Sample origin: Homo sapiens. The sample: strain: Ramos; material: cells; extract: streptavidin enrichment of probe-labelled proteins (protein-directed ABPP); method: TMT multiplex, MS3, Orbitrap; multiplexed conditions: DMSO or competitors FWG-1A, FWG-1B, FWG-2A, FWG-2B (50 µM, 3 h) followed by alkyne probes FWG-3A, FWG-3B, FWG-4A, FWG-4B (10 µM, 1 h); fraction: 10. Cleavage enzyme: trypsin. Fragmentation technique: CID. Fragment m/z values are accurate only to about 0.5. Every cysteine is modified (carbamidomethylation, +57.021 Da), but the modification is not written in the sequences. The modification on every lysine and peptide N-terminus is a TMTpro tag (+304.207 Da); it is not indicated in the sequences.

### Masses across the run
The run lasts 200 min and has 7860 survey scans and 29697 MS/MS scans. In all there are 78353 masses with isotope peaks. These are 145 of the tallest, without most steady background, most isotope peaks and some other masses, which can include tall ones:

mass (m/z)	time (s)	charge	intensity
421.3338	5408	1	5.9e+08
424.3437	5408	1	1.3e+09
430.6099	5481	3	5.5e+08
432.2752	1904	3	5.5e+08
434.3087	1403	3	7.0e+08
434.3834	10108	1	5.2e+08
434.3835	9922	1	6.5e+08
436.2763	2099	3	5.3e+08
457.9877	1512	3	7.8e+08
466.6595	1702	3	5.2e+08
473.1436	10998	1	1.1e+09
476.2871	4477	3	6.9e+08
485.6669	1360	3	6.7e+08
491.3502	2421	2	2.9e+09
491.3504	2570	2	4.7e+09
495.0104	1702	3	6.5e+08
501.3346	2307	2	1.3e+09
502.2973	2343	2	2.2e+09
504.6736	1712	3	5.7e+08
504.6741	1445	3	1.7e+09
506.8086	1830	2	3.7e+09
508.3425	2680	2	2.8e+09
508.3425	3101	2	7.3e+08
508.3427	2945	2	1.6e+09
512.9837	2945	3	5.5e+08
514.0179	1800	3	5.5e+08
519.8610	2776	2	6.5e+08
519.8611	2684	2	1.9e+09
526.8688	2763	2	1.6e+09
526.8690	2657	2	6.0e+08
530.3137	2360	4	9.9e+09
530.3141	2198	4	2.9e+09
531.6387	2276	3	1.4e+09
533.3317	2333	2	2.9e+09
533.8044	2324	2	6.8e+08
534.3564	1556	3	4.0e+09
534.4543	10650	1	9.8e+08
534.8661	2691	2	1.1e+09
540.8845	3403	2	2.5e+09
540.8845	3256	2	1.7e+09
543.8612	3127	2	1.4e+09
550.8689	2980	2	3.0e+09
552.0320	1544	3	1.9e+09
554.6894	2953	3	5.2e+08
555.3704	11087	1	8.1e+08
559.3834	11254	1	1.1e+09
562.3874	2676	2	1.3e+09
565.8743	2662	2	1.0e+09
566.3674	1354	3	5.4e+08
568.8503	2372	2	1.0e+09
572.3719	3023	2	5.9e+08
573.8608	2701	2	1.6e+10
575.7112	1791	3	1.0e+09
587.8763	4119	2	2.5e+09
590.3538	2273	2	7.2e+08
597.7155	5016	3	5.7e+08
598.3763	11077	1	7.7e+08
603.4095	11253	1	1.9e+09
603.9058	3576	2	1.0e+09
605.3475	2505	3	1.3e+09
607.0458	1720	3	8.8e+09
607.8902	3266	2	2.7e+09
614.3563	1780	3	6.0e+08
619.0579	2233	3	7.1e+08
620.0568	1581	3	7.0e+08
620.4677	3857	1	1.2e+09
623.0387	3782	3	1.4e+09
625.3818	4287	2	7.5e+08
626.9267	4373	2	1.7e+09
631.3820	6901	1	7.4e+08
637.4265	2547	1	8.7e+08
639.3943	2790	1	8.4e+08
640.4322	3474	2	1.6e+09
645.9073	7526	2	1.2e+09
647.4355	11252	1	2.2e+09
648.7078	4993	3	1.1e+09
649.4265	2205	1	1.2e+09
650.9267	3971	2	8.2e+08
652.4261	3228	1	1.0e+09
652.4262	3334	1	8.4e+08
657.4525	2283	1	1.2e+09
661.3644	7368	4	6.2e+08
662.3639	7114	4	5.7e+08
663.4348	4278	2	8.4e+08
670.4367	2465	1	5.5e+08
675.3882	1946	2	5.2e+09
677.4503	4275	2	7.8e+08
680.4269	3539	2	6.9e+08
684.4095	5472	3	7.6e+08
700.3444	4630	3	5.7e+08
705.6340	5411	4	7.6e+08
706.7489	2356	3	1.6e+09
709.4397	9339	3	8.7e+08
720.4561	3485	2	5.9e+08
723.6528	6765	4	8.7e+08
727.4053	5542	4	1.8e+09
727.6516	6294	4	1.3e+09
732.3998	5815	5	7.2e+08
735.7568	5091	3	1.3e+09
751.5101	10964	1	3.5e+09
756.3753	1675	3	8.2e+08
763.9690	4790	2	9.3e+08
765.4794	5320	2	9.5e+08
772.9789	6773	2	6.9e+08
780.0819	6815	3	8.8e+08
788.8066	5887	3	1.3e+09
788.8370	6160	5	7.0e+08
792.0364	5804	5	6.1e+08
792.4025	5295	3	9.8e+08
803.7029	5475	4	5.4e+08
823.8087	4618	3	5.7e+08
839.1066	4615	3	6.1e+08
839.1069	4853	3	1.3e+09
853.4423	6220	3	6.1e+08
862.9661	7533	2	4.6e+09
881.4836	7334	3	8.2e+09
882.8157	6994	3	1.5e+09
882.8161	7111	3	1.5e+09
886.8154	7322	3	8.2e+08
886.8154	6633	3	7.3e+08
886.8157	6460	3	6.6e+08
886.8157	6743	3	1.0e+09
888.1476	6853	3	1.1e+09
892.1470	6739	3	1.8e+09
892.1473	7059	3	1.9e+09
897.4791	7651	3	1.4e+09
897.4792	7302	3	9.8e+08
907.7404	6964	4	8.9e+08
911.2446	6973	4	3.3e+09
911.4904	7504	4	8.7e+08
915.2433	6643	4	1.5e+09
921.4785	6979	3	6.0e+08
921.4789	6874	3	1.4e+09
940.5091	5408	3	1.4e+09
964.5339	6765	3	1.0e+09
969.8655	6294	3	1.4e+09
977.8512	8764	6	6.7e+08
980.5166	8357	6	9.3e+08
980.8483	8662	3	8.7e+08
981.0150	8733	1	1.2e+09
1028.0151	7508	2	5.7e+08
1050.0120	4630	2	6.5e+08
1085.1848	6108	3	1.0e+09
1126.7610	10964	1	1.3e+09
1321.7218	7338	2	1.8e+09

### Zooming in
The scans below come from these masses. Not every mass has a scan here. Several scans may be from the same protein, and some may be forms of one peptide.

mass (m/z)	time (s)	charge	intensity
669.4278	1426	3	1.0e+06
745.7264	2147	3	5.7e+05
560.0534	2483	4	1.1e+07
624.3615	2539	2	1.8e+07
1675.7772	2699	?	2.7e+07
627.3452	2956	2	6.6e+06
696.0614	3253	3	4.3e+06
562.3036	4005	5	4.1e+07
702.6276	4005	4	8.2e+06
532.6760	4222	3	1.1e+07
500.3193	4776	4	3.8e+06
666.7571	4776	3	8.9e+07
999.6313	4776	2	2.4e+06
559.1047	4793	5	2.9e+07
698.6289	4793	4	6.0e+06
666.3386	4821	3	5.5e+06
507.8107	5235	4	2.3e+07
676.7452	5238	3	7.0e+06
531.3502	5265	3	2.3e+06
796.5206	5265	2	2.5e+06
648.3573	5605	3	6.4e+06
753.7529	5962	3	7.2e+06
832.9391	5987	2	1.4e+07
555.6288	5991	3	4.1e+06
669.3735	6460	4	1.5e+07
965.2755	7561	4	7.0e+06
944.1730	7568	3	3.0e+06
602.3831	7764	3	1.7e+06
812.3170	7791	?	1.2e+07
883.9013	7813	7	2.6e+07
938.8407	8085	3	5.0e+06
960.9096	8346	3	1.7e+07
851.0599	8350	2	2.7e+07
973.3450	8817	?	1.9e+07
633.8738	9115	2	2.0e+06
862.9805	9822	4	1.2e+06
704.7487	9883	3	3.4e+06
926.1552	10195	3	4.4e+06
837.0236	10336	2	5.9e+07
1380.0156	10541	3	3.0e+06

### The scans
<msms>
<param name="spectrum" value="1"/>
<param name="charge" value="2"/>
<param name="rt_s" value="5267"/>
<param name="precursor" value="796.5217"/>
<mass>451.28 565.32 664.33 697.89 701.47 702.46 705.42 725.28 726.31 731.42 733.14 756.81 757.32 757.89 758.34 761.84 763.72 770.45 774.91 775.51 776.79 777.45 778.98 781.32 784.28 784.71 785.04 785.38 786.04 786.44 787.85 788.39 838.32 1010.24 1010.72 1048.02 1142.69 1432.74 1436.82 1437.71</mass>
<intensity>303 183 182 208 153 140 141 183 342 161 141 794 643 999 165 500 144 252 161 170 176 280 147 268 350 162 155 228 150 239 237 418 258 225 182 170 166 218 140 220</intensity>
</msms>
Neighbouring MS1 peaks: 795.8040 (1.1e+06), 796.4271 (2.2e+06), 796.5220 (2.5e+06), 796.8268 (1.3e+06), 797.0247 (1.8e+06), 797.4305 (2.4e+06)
Putative peptide: ALLVQVVNK
Match probability: 0.90
From: CCAAT/enhancer-binding protein zeta (CEBPZ, Q03701)
Fragment matches: 788.39 (prec-NH3^2), 451.28 (y1), 565.32 (y2), 1010.72 (b7-NH3), 664.33 (y3), 701.47 (b4)

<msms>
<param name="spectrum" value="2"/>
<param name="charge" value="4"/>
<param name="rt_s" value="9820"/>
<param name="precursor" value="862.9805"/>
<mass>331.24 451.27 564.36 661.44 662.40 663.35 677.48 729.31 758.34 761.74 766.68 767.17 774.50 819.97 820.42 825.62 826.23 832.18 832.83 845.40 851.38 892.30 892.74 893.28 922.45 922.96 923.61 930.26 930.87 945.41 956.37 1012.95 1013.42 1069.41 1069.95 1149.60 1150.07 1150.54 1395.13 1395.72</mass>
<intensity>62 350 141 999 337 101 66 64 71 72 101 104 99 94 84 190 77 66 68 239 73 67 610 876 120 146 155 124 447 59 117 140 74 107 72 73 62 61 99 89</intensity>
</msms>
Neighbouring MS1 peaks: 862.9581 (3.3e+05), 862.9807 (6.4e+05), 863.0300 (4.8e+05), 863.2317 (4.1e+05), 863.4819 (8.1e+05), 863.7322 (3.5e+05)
Putative peptide: ISSLMHVPPSLFTEPNEISQYLPIK
Match probability: 0.90
From: TIP41-like protein (TIPRL, O75663)
Fragment matches: 661.44 (y3), 451.27 (y1), 662.40 (y3 iso1), 922.96 (b14^2), 564.36 (y2), 1395.13 (b22^2), 774.50 (y4), 1149.60 (b18^2), 331.24 (y3^2)

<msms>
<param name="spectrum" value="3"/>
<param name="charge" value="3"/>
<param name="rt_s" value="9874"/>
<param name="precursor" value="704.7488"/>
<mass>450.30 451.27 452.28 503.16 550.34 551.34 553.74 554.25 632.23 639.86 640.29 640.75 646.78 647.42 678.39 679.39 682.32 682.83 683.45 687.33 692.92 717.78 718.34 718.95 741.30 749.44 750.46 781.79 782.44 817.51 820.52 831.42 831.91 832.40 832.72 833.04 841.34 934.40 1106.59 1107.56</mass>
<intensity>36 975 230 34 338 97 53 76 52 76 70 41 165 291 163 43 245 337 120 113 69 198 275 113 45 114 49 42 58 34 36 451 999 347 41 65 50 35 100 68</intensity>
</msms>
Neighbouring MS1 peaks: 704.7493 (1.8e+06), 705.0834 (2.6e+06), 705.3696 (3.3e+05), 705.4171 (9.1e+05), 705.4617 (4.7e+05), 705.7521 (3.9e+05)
Putative peptide: LGLFEELWAAQVK
Match probability: 0.99
From: Threonine--tRNA ligase, mitochondrial (TARS2, Q9BW92)
Fragment matches: 831.91 (b12^2), 451.27 (y1), 550.34 (y2), 682.83 (b9^2), 718.34 (b10^2), 452.28 (y1 iso1), 646.78 (b8^2), 678.39 (y3), 749.44 (y4), 1106.59 (b7), 551.34 (y2 iso1), 1107.56 (b7 iso1), 553.74 (b7^2), 750.46 (y4 iso1), 679.39 (y3 iso1), 781.79 (b11^2), 820.52 (y5)

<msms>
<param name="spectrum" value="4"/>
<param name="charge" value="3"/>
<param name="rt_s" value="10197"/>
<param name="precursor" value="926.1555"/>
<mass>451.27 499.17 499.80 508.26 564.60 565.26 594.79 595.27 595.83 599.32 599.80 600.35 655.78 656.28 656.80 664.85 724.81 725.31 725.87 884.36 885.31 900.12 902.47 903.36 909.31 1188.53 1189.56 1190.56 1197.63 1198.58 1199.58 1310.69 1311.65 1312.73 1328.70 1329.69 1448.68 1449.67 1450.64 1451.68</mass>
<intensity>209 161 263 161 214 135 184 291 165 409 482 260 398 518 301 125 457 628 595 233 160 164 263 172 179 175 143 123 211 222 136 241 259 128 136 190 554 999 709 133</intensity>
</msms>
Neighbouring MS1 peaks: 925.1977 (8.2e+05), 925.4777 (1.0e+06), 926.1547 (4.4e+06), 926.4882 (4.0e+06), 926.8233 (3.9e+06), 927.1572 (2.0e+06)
Putative peptide: YADFTLLSIPYPGCEFFK
Match probability: 0.60
From: Phosphatidylinositol-3,5-bisphosphate 3-phosphatase MTMR14 (MTMR14, Q8NCE2), if the peptide is right
Fragment matches: 725.31 (y9^2), 1448.68 (y9), 655.78 (b9-H2O^2), 902.47 (b5), 1310.69 (b9-H2O), 884.36 (b5-H2O), 1197.63 (b8-H2O), 451.27 (y1), 594.79 (y7^2), 1188.53 (y7), 903.36 (b5 iso1), 508.26 (b6^2), 885.31 (b5-H2O iso1), 1189.56 (y7 iso1), 1328.70 (b9), 664.85 (b9^2)

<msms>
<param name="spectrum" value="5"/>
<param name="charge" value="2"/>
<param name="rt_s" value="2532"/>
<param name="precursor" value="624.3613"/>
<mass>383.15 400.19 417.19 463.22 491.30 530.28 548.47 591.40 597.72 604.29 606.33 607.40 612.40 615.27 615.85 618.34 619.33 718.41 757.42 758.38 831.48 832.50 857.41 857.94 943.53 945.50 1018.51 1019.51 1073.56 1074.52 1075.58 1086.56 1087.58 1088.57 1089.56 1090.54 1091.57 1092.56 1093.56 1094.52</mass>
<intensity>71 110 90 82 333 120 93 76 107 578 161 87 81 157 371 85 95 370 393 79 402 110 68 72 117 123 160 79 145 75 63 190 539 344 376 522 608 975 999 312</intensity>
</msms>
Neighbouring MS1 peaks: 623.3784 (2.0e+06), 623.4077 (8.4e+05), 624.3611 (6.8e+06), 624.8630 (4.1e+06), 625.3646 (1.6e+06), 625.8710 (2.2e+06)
Putative peptide: WQVINQR
Match probability: 0.99
From: Exportin-5 (XPO5, Q9HAV4)
Fragment matches: 831.48 (b4), 757.42 (y6), 718.41 (b3), 491.30 (b1), 615.27 (prec-H2O^2), 1073.56 (b6), 945.50 (b5), 530.28 (y4), 832.50 (b4 iso1), 400.19 (y3-NH3), 619.33 (b2), 417.19 (y3), 463.22 (a1), 612.40 (y5-NH3), 758.38 (y6 iso1), 591.40 (a2), 1074.52 (b6 iso1)

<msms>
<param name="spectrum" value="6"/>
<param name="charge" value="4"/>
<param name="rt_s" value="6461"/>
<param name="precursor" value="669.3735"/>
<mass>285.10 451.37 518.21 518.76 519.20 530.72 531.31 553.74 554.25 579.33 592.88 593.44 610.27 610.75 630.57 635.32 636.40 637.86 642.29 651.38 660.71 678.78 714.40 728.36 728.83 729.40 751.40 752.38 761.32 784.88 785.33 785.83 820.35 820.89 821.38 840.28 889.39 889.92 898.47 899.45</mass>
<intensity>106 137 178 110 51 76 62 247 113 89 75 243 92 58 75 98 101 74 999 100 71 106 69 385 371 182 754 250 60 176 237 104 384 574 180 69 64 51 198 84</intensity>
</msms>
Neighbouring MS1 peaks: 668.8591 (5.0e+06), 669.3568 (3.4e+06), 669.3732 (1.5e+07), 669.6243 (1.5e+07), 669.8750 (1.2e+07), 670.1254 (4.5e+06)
Putative peptide: AFLDFHALPYQVVEVNPVRR
Match probability: 0.90
From: Prostaglandin E synthase 2 (PTGES2, Q9H7Z7)
Fragment matches: 642.29 (y16^3), 751.40 (b4), 820.89 (y14^2), 728.36 (y12^2), 752.38 (b4 iso1), 553.74 (b7^2), 785.33 (y13^2), 898.47 (b5), 636.40 (b3), 610.27 (b8^2), 899.45 (b5 iso1)

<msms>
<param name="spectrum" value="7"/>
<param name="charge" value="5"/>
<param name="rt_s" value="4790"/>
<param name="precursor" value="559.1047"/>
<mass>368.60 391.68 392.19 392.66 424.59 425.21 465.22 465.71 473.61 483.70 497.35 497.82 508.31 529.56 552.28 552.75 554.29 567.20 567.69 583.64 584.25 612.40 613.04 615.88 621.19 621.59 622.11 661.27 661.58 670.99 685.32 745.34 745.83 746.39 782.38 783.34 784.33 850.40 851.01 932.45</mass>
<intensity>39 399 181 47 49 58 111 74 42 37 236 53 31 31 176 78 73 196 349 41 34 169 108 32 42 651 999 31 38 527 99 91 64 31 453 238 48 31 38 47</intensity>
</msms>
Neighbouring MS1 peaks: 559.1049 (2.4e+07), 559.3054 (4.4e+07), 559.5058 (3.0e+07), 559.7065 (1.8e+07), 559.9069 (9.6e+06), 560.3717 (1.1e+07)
Putative peptide: NKDHPAFAPLYFPMELHR
Match probability: 0.99
From: Heme oxygenase 2 (HMOX2, P30519)
Fragment matches: 622.11 (b11^3), 670.99 (b12^3), 782.38 (y6), 391.68 (y6^2), 567.69 (b10^3), 783.34 (y6 iso1), 552.28 (b4^2), 465.22 (y7^2), 685.32 (y5), 745.34 (b8^2), 554.29 (y4), 425.21 (y3), 850.40 (b10^2)

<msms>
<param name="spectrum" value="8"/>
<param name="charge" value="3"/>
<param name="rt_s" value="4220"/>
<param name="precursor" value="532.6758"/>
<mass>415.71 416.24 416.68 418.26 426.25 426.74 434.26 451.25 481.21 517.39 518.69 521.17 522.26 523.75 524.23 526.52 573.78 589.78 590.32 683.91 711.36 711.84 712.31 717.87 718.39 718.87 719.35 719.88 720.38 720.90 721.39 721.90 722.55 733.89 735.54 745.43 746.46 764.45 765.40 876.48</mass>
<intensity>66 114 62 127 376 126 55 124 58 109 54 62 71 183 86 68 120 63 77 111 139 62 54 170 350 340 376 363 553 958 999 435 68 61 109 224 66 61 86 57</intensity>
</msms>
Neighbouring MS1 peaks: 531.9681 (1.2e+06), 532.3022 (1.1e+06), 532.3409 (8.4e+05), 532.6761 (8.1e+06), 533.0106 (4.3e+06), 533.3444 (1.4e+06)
Putative peptide: IVVEMIKR
Match probability: 0.98
From: Exportin-5 (XPO5, Q9HAV4)
Fragment matches: 720.38 (y3), 426.25 (y4^2), 745.43 (b4), 711.36 (b7^2), 418.26 (b1), 517.39 (b2), 746.46 (b4 iso1), 589.78 (y7^2), 876.48 (b5)

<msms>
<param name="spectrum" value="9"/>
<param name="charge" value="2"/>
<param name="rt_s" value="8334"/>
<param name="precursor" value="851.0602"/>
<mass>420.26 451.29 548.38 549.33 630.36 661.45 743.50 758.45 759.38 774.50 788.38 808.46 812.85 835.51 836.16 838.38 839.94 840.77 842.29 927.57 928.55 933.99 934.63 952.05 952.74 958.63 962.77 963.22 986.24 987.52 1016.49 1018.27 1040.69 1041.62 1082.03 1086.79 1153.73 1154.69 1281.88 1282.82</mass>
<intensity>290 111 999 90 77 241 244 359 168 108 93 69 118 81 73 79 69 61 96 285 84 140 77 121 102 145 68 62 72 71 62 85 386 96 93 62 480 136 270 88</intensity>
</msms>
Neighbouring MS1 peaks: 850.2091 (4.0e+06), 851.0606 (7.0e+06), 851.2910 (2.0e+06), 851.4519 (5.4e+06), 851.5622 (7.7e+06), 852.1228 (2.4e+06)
Putative peptide: DPLLLAIIPK
Match probability: 0.99
From: Exportin-5 (XPO5, Q9HAV4)
Fragment matches: 548.38 (y2), 1153.73 (b8), 1040.69 (b7), 420.26 (b1), 927.57 (b6), 1281.88 (y9), 743.50 (b4), 661.45 (y3), 958.63 (y6), 1154.69 (b8 iso1), 451.29 (y1), 774.50 (y4), 1041.62 (b7 iso1), 842.29 (prec-H2O^2), 549.33 (y2 iso1), 1282.82 (y9 iso1), 928.55 (b6 iso1), 630.36 (b3)

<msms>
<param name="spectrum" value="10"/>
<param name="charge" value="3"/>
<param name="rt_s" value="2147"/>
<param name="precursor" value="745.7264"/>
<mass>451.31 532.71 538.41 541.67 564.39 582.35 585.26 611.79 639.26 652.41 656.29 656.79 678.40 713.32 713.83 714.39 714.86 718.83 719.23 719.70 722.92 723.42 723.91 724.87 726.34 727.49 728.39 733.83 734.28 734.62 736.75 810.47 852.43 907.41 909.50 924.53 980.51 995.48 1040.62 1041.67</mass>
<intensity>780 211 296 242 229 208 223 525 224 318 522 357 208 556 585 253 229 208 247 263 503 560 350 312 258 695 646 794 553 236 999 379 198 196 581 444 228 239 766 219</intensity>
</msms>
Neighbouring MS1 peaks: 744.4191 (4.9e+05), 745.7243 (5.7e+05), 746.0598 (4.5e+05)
Putative peptide: FTFSHSASAANGTNSK
Match probability: 0.99
From: Serine/threonine-protein phosphatase 4 regulatory subunit 3B (PPP4R3B, Q5MIZ7)
Fragment matches: 451.31 (y1), 713.83 (b11^2), 656.29 (y11^2 or b10^2), 924.53 (y6 or b5), 810.47 (y5), 652.41 (y3), 538.41 (y2), 995.48 (y7), 585.26 (b8^2)

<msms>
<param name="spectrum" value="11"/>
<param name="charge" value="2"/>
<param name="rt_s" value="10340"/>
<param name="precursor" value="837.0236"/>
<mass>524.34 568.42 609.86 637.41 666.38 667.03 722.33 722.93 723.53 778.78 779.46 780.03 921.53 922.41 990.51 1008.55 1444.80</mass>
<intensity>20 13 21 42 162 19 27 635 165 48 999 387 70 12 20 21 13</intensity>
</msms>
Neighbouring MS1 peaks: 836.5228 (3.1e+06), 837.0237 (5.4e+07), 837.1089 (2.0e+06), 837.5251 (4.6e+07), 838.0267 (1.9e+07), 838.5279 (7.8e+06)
Putative peptide: TISTTISPLLLIP
Match probability: 0.90
From: Arachidonate 5-lipoxygenase-activating protein (ALOX5AP, P20292)
Fragment matches: 921.53 (b6), 1008.55 (b7), 990.51 (b7-H2O), 1444.80 (b11), 568.42 (y5), 922.41 (b6 iso1)

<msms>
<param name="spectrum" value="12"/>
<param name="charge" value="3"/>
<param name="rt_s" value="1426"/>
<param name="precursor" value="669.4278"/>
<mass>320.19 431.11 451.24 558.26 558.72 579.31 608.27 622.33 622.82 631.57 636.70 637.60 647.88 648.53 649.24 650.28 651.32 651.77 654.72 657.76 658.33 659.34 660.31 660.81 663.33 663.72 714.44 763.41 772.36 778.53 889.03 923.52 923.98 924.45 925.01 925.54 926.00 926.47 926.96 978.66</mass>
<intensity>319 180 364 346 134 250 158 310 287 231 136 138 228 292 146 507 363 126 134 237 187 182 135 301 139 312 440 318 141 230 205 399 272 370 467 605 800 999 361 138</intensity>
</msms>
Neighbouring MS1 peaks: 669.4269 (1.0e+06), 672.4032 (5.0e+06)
Putative peptide: KQIHQIAQK
Match probability: 0.99
From: NF-kappa-B-repressing factor (NKRF, O15226)
Fragment matches: 650.28 (y3), 714.44 (b7^2), 451.24 (y1), 558.26 (b4^2), 763.41 (y4), 663.72 (prec-H2O^3), 622.33 (b5^2), 579.31 (y2), 778.53 (b8^2), 978.66 (b3)

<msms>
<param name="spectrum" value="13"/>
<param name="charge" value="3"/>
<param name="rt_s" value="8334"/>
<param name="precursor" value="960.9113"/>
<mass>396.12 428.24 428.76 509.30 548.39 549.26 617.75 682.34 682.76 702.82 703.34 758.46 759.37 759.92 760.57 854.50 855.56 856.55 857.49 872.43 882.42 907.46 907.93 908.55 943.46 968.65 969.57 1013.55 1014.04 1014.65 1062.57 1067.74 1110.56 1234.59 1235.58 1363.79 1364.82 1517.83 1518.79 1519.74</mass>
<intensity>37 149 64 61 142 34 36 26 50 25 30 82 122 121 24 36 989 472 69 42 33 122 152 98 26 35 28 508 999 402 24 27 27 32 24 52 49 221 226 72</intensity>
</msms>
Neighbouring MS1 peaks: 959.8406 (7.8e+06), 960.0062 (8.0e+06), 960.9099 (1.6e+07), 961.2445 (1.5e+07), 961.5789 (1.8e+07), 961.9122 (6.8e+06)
Putative peptide: RPLEATFDLGIPQAVLPPLPK
Match probability: 0.99
From: Muscleblind-like protein 1 (MBNL1, Q9NR56)
Fragment matches: 1014.04 (b16^2), 855.56 (y5), 856.55 (y5 iso1), 1518.79 (b11 iso1), 1517.83 (b11), 907.93 (b14^2), 428.24 (y5^2), 548.39 (y2), 759.37 (b11^2), 758.46 (y4), 1363.79 (y10), 1364.82 (y10 iso1), 617.75 (b8^2), 854.50 (b5-NH3), 968.65 (y6), 549.26 (y2 iso1), 1234.59 (b8), 703.34 (b10^2), 1067.74 (y7), 1110.56 (b18^2), 682.34 (y10^2), 1235.58 (b8 iso1), 1062.57 (b17^2)

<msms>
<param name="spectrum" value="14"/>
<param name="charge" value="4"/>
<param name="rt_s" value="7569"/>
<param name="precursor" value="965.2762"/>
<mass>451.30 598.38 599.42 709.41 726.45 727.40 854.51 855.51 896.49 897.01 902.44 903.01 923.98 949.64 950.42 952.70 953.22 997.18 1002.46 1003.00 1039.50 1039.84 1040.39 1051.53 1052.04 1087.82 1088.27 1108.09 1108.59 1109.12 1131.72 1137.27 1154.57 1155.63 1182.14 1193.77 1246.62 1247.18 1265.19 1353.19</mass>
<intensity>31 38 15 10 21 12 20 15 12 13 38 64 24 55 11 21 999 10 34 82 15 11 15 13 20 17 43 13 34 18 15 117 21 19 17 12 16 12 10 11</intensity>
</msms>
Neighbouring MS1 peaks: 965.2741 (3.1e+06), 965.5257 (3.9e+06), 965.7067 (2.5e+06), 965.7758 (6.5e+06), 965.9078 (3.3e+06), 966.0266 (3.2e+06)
Putative peptide: ALKLPSTGEGTQFYLFENVDNAQQFK
Match probability: 0.90
From: Heme oxygenase 2 (HMOX2, P30519)
Fragment matches: 598.38 (y2), 1108.59 (b15^2), 451.30 (y1), 1154.57 (y7), 726.45 (y3), 854.51 (y4), 1155.63 (y7 iso1), 599.42 (y2 iso1), 727.40 (y3 iso1)

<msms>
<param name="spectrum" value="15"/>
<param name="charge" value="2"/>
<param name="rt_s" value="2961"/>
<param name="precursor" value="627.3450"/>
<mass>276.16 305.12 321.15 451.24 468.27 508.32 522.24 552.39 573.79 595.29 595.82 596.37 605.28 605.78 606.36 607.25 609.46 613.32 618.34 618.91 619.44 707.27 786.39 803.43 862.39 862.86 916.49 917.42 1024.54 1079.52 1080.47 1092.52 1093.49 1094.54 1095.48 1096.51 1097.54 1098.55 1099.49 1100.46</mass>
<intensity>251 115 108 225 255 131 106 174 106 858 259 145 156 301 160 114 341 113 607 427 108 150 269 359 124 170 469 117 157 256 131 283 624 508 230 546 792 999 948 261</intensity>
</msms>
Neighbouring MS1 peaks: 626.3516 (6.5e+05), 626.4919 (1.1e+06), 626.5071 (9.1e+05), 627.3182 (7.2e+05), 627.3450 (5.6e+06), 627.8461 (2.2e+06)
Putative peptide: YYTALYR
Match probability: 0.98
From: CCAAT/enhancer-binding protein zeta (CEBPZ, Q03701)
Fragment matches: 618.34 (prec-H2O^2), 916.49 (b5), 803.43 (b4), 786.39 (y6), 1079.52 (b6), 468.27 (b1), 451.24 (y3), 606.36 (y5-NH3), 605.28 (y5-H2O), 1080.47 (b6 iso1), 917.42 (b5 iso1), 613.32 (b2-H2O), 321.15 (y2-NH3), 522.24 (y4)

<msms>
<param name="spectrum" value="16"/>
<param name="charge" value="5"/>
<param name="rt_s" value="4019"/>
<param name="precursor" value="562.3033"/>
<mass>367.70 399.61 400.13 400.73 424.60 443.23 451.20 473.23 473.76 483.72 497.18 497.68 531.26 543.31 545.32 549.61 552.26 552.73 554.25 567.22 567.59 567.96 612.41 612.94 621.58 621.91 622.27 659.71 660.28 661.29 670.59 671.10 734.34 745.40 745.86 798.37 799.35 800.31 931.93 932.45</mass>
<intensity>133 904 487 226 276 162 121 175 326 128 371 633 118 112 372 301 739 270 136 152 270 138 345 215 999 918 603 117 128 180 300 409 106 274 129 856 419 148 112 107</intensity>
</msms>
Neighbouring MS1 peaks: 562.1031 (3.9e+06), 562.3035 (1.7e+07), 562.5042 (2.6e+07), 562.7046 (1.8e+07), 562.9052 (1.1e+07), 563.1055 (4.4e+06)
Compared with scan 7, the neutral mass is about 15.99 Da heavier. Shared peaks include that scan's b4^2, b8^2, b10^3, b11^3, b12^3 and y4. Moved by the same mass, divided by the ion's charge: that scan's y6 to 798.37, y7^2 to 473.23.
Putative peptide: NKDHPAFAPLYFPM[+15.9949]ELHR
Match probability: 0.99
From: Heme oxygenase 2 (HMOX2, P30519)
Fragment matches: 621.91 (b11^3), 798.37 (y6), 552.26 (b4^2), 799.35 (y6 iso1), 671.10 (b12^3), 745.40 (b8^2), 567.59 (b10^3), 473.23 (y7^2), 554.25 (y4), 483.72 (b3^2), 660.28 (y10^2), 931.93 (b11^2)

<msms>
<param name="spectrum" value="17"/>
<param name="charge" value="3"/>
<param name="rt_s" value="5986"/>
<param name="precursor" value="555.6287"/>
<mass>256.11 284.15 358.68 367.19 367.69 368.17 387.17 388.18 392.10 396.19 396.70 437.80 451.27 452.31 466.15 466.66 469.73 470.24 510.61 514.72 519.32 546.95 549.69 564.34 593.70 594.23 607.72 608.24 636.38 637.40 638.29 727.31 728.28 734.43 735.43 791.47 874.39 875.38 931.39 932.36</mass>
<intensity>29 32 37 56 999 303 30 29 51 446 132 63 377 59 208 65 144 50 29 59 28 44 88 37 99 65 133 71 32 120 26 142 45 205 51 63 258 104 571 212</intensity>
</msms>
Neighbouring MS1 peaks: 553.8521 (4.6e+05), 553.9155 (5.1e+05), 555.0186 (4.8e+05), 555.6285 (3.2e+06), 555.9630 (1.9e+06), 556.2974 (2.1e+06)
Putative peptide: DFCFGPWK
Match probability: 0.99
From: TIP41-like protein (TIPRL, O75663)
Fragment matches: 367.69 (y3^2), 931.39 (b5), 396.19 (y4^2), 451.27 (y1), 874.39 (b4), 932.36 (b5 iso1), 466.15 (b5^2), 734.43 (y3), 469.73 (y5^2), 727.31 (b3), 607.72 (b7^2), 637.40 (y2), 875.38 (b4 iso1), 791.47 (y4), 437.80 (b4^2), 514.72 (b6^2), 452.31 (y1 iso1), 735.43 (y3 iso1), 728.28 (b3 iso1), 638.29 (y2 iso1)

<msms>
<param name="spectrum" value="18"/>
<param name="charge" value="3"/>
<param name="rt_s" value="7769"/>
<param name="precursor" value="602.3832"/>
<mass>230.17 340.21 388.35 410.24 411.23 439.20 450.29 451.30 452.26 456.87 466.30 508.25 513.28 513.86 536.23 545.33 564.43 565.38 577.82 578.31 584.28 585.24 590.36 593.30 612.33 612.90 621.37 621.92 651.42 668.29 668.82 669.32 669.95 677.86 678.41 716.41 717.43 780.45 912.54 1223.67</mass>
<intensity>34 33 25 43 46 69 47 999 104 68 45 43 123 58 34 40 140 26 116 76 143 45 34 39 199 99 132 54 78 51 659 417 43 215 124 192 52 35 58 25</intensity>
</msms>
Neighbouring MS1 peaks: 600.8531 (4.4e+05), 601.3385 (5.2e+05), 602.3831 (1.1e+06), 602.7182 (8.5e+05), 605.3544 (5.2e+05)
Putative peptide: QGLLPVLESLK
Match probability: 0.99
From: Apolipoprotein A-I (APOA1, P15497, Bos taurus), a common contaminant
Fragment matches: 451.30 (y1), 668.82 (b10-H2O^2), 677.86 (b10^2), 612.33 (b9-H2O^2), 716.41 (b4), 564.43 (y2), 621.37 (b9^2), 513.28 (b7^2), 577.82 (b8^2), 452.26 (y1 iso1), 651.42 (y3), 456.87 (b6^2), 912.54 (b6), 717.43 (b4 iso1), 545.33 (y7^2), 780.45 (y4), 565.38 (y2 iso1), 1223.67 (b9-H2O)

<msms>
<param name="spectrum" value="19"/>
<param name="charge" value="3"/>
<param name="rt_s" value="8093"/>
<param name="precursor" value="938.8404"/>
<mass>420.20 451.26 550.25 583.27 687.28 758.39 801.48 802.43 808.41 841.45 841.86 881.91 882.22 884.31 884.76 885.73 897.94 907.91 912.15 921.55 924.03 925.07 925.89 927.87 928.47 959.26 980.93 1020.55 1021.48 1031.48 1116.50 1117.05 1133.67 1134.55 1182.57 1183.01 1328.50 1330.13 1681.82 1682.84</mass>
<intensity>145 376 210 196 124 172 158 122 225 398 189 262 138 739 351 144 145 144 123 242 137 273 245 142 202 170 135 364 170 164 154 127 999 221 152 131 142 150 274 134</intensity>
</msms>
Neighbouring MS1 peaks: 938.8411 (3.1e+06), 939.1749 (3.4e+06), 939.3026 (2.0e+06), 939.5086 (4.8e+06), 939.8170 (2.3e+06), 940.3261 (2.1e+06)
Putative peptide: DYPQLVLPNFDMLYNHVK
Match probability: 0.99
From: Exportin-5 (XPO5, Q9HAV4)
Fragment matches: 1133.67 (b7), 841.45 (y11^2), 451.26 (y1), 1020.55 (b6), 1681.82 (y11), 921.55 (b5), 808.41 (b4), 1134.55 (b7 iso1), 550.25 (y2), 583.27 (b2), 1021.48 (b6 iso1), 801.48 (y4), 1116.50 (y16^2), 1182.57 (b17^2), 420.20 (b1), 897.94 (y12^2), 1682.84 (y11 iso1), 687.28 (y3)

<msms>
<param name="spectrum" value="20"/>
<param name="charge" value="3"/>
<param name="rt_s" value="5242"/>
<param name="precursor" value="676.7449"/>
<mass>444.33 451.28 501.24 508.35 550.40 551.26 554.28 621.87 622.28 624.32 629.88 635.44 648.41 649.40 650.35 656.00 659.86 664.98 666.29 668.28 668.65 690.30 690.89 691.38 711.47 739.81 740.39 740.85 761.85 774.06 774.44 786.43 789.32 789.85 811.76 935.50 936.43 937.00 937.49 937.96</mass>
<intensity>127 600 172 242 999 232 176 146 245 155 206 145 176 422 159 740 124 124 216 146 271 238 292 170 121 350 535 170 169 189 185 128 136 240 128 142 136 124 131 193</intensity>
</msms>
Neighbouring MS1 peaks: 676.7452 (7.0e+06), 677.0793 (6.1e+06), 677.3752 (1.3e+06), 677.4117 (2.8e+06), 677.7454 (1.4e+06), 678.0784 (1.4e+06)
Putative peptide: HFGLQILEHVVK
Match probability: 0.99
From: Exportin-5 (XPO5, Q9HAV4)
Fragment matches: 550.40 (y2), 451.28 (y1), 740.39 (b10^2), 649.40 (y3), 690.30 (b9^2), 551.26 (y2 iso1), 650.35 (y3 iso1), 621.87 (b8^2), 635.44 (y8^2), 786.43 (y4), 444.33 (b5^2)

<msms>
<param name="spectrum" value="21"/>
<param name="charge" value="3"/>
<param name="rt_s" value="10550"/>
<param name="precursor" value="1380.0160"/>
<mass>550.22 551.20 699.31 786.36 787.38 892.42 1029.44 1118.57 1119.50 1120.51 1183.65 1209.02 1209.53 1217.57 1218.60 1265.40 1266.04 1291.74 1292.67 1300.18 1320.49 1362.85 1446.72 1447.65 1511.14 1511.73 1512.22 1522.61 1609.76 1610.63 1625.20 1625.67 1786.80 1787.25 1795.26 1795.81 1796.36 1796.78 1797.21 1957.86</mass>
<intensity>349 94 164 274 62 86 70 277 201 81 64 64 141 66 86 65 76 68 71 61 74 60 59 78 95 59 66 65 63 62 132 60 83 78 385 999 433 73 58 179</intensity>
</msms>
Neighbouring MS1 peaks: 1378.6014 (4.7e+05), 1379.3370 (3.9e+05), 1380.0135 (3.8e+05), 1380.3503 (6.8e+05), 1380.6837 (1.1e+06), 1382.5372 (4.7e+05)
Putative peptide: AGPSM[+15.9949]QQDFYTVEDLATQLLSSAFVNLNNIPDYR
Match probability: 0.60
From: Exportin-5 (XPO5, Q9HAV4), if the peptide is right
Fragment matches: 1795.81 (y31-H2O^2), 1795.26 (b30^2), 550.22 (y4), 1118.57 (y9), 1119.50 (y9 iso1), 1511.14 (b25^2), 551.20 (y4 iso1), 892.42 (b6), 1217.57 (y10), 1522.61 (y13), 1209.02 (b19^2), 1609.76 (y14), 1610.63 (y14 iso1)

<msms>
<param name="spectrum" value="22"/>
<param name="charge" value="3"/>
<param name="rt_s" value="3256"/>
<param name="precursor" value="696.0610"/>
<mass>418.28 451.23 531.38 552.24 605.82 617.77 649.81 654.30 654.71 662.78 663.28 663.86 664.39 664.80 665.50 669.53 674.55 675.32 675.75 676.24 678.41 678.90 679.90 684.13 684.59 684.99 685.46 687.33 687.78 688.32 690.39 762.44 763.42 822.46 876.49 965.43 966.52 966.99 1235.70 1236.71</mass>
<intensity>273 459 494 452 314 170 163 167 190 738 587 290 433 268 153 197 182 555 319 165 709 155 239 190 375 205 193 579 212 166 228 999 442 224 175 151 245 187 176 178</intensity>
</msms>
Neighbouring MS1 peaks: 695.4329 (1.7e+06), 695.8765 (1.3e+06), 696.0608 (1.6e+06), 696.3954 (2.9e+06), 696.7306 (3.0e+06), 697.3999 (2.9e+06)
Putative peptide: LLPGHNNCNPLTK
Match probability: 0.99
From: DDB1- and CUL4-associated factor 4 (DCAF4, Q8WV16)
Fragment matches: 762.44 (y4), 662.78 (b9^2), 531.38 (b2), 451.23 (y1), 552.24 (y2), 763.42 (y4 iso1), 605.82 (b8^2), 418.28 (b1), 690.39 (prec-H2O^3), 822.46 (b5), 876.49 (y5), 654.30 (b9-NH3^2 or b9-H2O^2)

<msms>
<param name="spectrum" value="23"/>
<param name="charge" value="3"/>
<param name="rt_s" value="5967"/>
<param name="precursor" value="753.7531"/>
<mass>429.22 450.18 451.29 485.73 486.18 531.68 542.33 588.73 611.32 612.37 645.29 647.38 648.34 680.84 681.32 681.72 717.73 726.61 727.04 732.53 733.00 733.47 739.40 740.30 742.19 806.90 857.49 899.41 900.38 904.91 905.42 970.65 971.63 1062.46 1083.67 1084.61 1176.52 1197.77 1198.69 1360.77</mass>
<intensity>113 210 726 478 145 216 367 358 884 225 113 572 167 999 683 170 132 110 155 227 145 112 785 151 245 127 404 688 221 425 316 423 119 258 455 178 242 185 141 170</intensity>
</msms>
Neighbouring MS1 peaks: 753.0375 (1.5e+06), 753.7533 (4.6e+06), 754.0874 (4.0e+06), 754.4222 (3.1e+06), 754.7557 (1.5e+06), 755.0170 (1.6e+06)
Putative peptide: QITPLLLNYCQCK
Match probability: 0.99
From: AH receptor-interacting protein (AIP, O00170)
Fragment matches: 680.84 (b9^2), 611.32 (y2), 739.40 (y3), 451.29 (y1), 899.41 (y4), 647.38 (b3), 485.73 (b6^2), 1083.67 (b7), 904.91 (b12^2), 970.65 (b6), 857.49 (b5 or y11^2), 542.33 (b7^2), 588.73 (y6^2), 1062.46 (y5), 1176.52 (y6), 612.37 (y2 iso1), 900.38 (y4 iso1), 531.68 (y5^2), 450.18 (y4^2), 1197.77 (b8), 1084.61 (b7 iso1), 1360.77 (b9), 648.34 (b3 iso1), 740.30 (y3 iso1), 1198.69 (b8 iso1), 806.90 (y10^2), 971.63 (b6 iso1), 429.22 (b5^2), 645.29 (y7^2)

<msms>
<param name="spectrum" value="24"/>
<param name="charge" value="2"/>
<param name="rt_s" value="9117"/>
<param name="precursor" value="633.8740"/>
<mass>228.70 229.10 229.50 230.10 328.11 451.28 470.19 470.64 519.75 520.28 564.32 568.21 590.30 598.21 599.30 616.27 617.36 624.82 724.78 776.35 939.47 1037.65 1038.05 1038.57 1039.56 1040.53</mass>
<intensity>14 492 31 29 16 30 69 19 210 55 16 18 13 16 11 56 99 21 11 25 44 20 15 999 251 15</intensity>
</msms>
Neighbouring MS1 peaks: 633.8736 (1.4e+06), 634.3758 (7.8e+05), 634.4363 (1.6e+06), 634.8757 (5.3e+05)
Putative peptide: no reliable match

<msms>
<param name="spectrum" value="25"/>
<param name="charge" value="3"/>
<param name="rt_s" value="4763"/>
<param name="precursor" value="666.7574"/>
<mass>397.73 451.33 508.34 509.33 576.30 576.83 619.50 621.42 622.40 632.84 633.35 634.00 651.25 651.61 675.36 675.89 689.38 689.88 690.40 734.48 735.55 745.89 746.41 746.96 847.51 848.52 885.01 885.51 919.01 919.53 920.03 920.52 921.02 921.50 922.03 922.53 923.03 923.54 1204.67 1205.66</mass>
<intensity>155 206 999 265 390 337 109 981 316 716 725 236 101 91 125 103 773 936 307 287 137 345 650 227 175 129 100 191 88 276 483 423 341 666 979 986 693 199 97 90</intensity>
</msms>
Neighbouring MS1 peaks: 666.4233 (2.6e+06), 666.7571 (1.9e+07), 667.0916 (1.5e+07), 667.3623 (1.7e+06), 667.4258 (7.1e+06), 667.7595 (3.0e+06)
Putative peptide: GKPMELIIGK
Match probability: 0.99
From: AH receptor-interacting protein (AIP, O00170)
Fragment matches: 508.34 (y2), 621.42 (y3), 689.88 (b7^2), 633.35 (b6^2), 746.41 (b8^2), 576.30 (b5^2), 622.40 (y3 iso1), 734.48 (y4), 509.33 (y2 iso1), 451.33 (y1), 847.51 (y5), 397.73 (b2^2), 735.55 (y4 iso1), 1204.67 (y8), 1205.66 (y8 iso1)

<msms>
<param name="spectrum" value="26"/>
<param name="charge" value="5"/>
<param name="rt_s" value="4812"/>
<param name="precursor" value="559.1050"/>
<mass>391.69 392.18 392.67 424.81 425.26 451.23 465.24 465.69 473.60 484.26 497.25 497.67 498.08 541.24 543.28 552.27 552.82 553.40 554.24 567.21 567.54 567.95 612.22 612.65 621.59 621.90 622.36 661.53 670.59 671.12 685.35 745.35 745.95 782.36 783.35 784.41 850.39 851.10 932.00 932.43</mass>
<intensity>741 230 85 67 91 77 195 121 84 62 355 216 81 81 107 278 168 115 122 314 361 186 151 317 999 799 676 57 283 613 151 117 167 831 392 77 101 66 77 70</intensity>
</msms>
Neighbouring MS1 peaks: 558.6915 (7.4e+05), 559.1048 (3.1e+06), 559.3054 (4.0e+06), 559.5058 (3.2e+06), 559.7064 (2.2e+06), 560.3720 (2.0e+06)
The same precursor as scan 7 and at about the same time. Shared peaks include that scan's b11^3, b12^3, y3, y4, y5, y6, y6^2 and y7^2.
Putative peptide: NKDHPAFAPLYFPMELHR
Match probability: 0.99
From: Heme oxygenase 2 (HMOX2, P30519)
Fragment matches: 782.36 (y6), 621.90 (b11^3), 391.69 (y6^2), 671.12 (b12^3), 783.35 (y6 iso1), 567.54 (b10^3), 552.27 (b4^2), 465.24 (y7^2), 685.35 (y5), 554.24 (y4), 745.35 (b8^2), 850.39 (b10^2), 425.26 (y3), 932.00 (b11^2)

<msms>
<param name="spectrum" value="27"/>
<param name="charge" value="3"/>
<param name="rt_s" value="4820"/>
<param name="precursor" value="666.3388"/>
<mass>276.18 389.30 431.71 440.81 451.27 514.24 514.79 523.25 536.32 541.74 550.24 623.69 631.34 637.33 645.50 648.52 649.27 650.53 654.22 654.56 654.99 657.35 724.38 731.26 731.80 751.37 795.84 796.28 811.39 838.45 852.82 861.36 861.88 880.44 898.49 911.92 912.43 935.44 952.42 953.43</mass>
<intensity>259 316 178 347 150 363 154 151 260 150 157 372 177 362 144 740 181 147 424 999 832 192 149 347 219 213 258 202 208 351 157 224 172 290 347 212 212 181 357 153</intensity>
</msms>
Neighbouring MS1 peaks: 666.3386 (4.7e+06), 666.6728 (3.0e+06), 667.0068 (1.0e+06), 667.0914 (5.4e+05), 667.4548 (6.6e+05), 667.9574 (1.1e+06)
Putative peptide: AFNSSSFNSNTFLTR
Match probability: 0.99
From: Ran GTPase-activating protein 1 (RANGAP1, P46060)
Fragment matches: 623.69 (b9^2), 514.24 (b7-H2O^2), 637.33 (y5 or b3), 952.42 (y8), 838.45 (y7), 731.26 (b11^2), 898.49 (b6), 389.30 (y3), 880.44 (b6-H2O), 536.32 (y4), 276.18 (y2), 795.84 (b12-H2O^2), 861.36 (b13^2), 751.37 (y6), 911.92 (b14^2), 811.39 (b5 or y14^2), 935.44 (y8-NH3), 550.24 (y9^2), 953.43 (y8 iso1), 523.25 (b2 or b7^2), 724.38 (b4)

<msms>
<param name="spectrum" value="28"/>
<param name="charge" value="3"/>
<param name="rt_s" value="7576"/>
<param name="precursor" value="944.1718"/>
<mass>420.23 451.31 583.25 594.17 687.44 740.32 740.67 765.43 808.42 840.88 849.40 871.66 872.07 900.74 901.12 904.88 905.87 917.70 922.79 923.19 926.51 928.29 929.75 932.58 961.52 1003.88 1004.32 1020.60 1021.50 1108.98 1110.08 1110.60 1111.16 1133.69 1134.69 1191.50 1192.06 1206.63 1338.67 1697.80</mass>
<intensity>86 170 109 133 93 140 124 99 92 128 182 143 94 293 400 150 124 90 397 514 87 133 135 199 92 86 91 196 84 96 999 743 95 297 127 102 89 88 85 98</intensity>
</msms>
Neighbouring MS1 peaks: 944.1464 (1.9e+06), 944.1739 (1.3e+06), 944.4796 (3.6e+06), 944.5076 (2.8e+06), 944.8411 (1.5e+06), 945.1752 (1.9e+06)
Compared with scan 19, this peptide measures about 15.99 Da heavier. Shared peaks include that scan's b1, b2, b4, b6, b7, y1 and y3. Shifted by that mass, divided by the ion's charge: scan 19's y11 to 1697.80, y11^2 to 849.40.
Putative peptide: DYPQLVLPNFDM[+15.9949]LYNHVK
Match probability: 0.90
From: Exportin-5 (XPO5, Q9HAV4)
Fragment matches: 1133.69 (b7), 1020.60 (b6), 849.40 (y11^2), 451.31 (y1), 840.88 (y11-NH3^2 or y11-H2O^2), 1134.69 (b7 iso1), 583.25 (b2), 1697.80 (y11), 687.44 (y3), 808.42 (b4), 1206.63 (y7-H2O or y17^2), 420.23 (b1), 1021.50 (b6 iso1)

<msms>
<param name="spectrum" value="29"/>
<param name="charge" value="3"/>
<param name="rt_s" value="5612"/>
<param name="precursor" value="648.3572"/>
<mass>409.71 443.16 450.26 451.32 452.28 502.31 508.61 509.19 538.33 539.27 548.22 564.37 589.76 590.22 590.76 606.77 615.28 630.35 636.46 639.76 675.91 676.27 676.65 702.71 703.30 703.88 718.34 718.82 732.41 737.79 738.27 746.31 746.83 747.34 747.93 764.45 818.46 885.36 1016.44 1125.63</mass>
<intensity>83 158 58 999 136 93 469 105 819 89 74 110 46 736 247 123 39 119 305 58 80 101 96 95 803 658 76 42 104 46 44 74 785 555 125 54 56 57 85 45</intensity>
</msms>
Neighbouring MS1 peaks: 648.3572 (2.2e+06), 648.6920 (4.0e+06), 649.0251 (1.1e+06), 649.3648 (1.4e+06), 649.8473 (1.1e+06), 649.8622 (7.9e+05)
Putative peptide: YM[+15.9949]GAAAMYLISK
Match probability: 0.98
From: Prostaglandin E synthase 2 (PTGES2, Q9H7Z7)
Fragment matches: 451.32 (y1), 538.33 (y2), 703.30 (b10^2), 746.83 (b11^2), 590.22 (b8^2), 508.61 (b7^2), 636.46 (y9^2), 443.16 (b6^2), 452.28 (y1 iso1), 539.27 (y2 iso1), 1016.44 (b7), 885.36 (b6), 764.45 (y4), 615.28 (b2)

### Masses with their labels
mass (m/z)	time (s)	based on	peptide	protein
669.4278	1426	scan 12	KQIHQIAQK	NKRF
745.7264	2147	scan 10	FTFSHSASAANGTNSK	PPP4R3B
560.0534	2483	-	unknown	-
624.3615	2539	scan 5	WQVINQR	XPO5
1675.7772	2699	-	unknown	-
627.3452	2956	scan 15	YYTALYR	CEBPZ
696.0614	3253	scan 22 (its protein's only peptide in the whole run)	LLPGHNNCNPLTK	DCAF4 (rests on one peptide)
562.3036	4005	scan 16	NKDHPAFAPLYFPM[+15.9949]ELHR	HMOX2
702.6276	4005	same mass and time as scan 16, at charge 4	NKDHPAFAPLYFPM[+15.9949]ELHR	HMOX2
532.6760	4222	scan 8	IVVEMIKR	XPO5
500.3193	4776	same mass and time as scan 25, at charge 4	GKPMELIIGK	AIP
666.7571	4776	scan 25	GKPMELIIGK	AIP
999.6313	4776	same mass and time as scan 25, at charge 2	GKPMELIIGK	AIP
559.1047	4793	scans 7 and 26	NKDHPAFAPLYFPMELHR	HMOX2
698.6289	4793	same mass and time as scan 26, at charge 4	NKDHPAFAPLYFPMELHR	HMOX2
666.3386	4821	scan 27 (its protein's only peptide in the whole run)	AFNSSSFNSNTFLTR	RANGAP1 (rests on one peptide)
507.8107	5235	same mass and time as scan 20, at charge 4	HFGLQILEHVVK	XPO5
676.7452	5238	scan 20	HFGLQILEHVVK	XPO5
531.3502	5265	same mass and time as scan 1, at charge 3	ALLVQVVNK	CEBPZ
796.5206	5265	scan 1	ALLVQVVNK	CEBPZ
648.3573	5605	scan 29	YM[+15.9949]GAAAMYLISK	PTGES2
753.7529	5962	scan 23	QITPLLLNYCQCK	AIP
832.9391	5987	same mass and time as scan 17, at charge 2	DFCFGPWK	TIPRL
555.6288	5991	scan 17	DFCFGPWK	TIPRL
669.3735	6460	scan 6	AFLDFHALPYQVVEVNPVRR	PTGES2
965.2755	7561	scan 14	ALKLPSTGEGTQFYLFENVDNAQQFK	HMOX2
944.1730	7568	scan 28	DYPQLVLPNFDM[+15.9949]LYNHVK	XPO5
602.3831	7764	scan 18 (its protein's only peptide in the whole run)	QGLLPVLESLK	APOA1 of Bos taurus, a contaminant (rests on one peptide)
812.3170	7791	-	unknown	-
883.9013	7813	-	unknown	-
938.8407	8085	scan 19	DYPQLVLPNFDMLYNHVK	XPO5
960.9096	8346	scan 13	RPLEATFDLGIPQAVLPPLPK	MBNL1
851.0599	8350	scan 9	DPLLLAIIPK	XPO5
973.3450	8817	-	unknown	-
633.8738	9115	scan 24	unknown	-
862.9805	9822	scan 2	ISSLMHVPPSLFTEPNEISQYLPIK	TIPRL
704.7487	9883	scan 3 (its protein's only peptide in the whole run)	LGLFEELWAAQVK	TARS2 (rests on one peptide)
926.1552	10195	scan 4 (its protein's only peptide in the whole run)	YADFTLLSIPYPGCEFFK (uncertain)	MTMR14, if the peptide is right (rests on one peptide)
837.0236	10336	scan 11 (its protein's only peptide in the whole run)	TISTTISPLLLIP	ALOX5AP (rests on one peptide)
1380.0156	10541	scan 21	AGPSM[+15.9949]QQDFYTVEDLATQLLSSAFVNLNNIPDYR (uncertain)	XPO5, if the peptide is right

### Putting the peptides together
- Scans 1 and 15: 2 peptides of CCAAT/enhancer-binding protein zeta (CEBPZ, Q03701). These scans cover residues 382-390 and 544-550 of its 1054 residues.
- Scans 2 and 17: 2 peptides of TIP41-like protein (TIPRL, O75663). These scans cover residues 12-19 and 221-245 of its 272 residues.
- Scans 5, 8, 9, 19, 20 and 28: 5 peptides of Exportin-5 (XPO5, Q9HAV4). These scans cover residues 65-76, 119-126, 387-396, 614-631 and 931-937 of its 1204 residues. Scan 21 may belong here too.
- Scans 6 and 29: 2 peptides of Prostaglandin E synthase 2 (PTGES2, Q9H7Z7). These scans cover residues 118-137 and 280-291 of its 377 residues.
- Scans 7, 14, 16 and 26: 2 peptides of Heme oxygenase 2 (HMOX2, P30519). These scans cover residues 88-105 and 174-199 of its 316 residues.
- Scans 23 and 25: 2 peptides of AH receptor-interacting protein (AIP, O00170). These scans cover residues 57-66 and 229-241 of its 330 residues.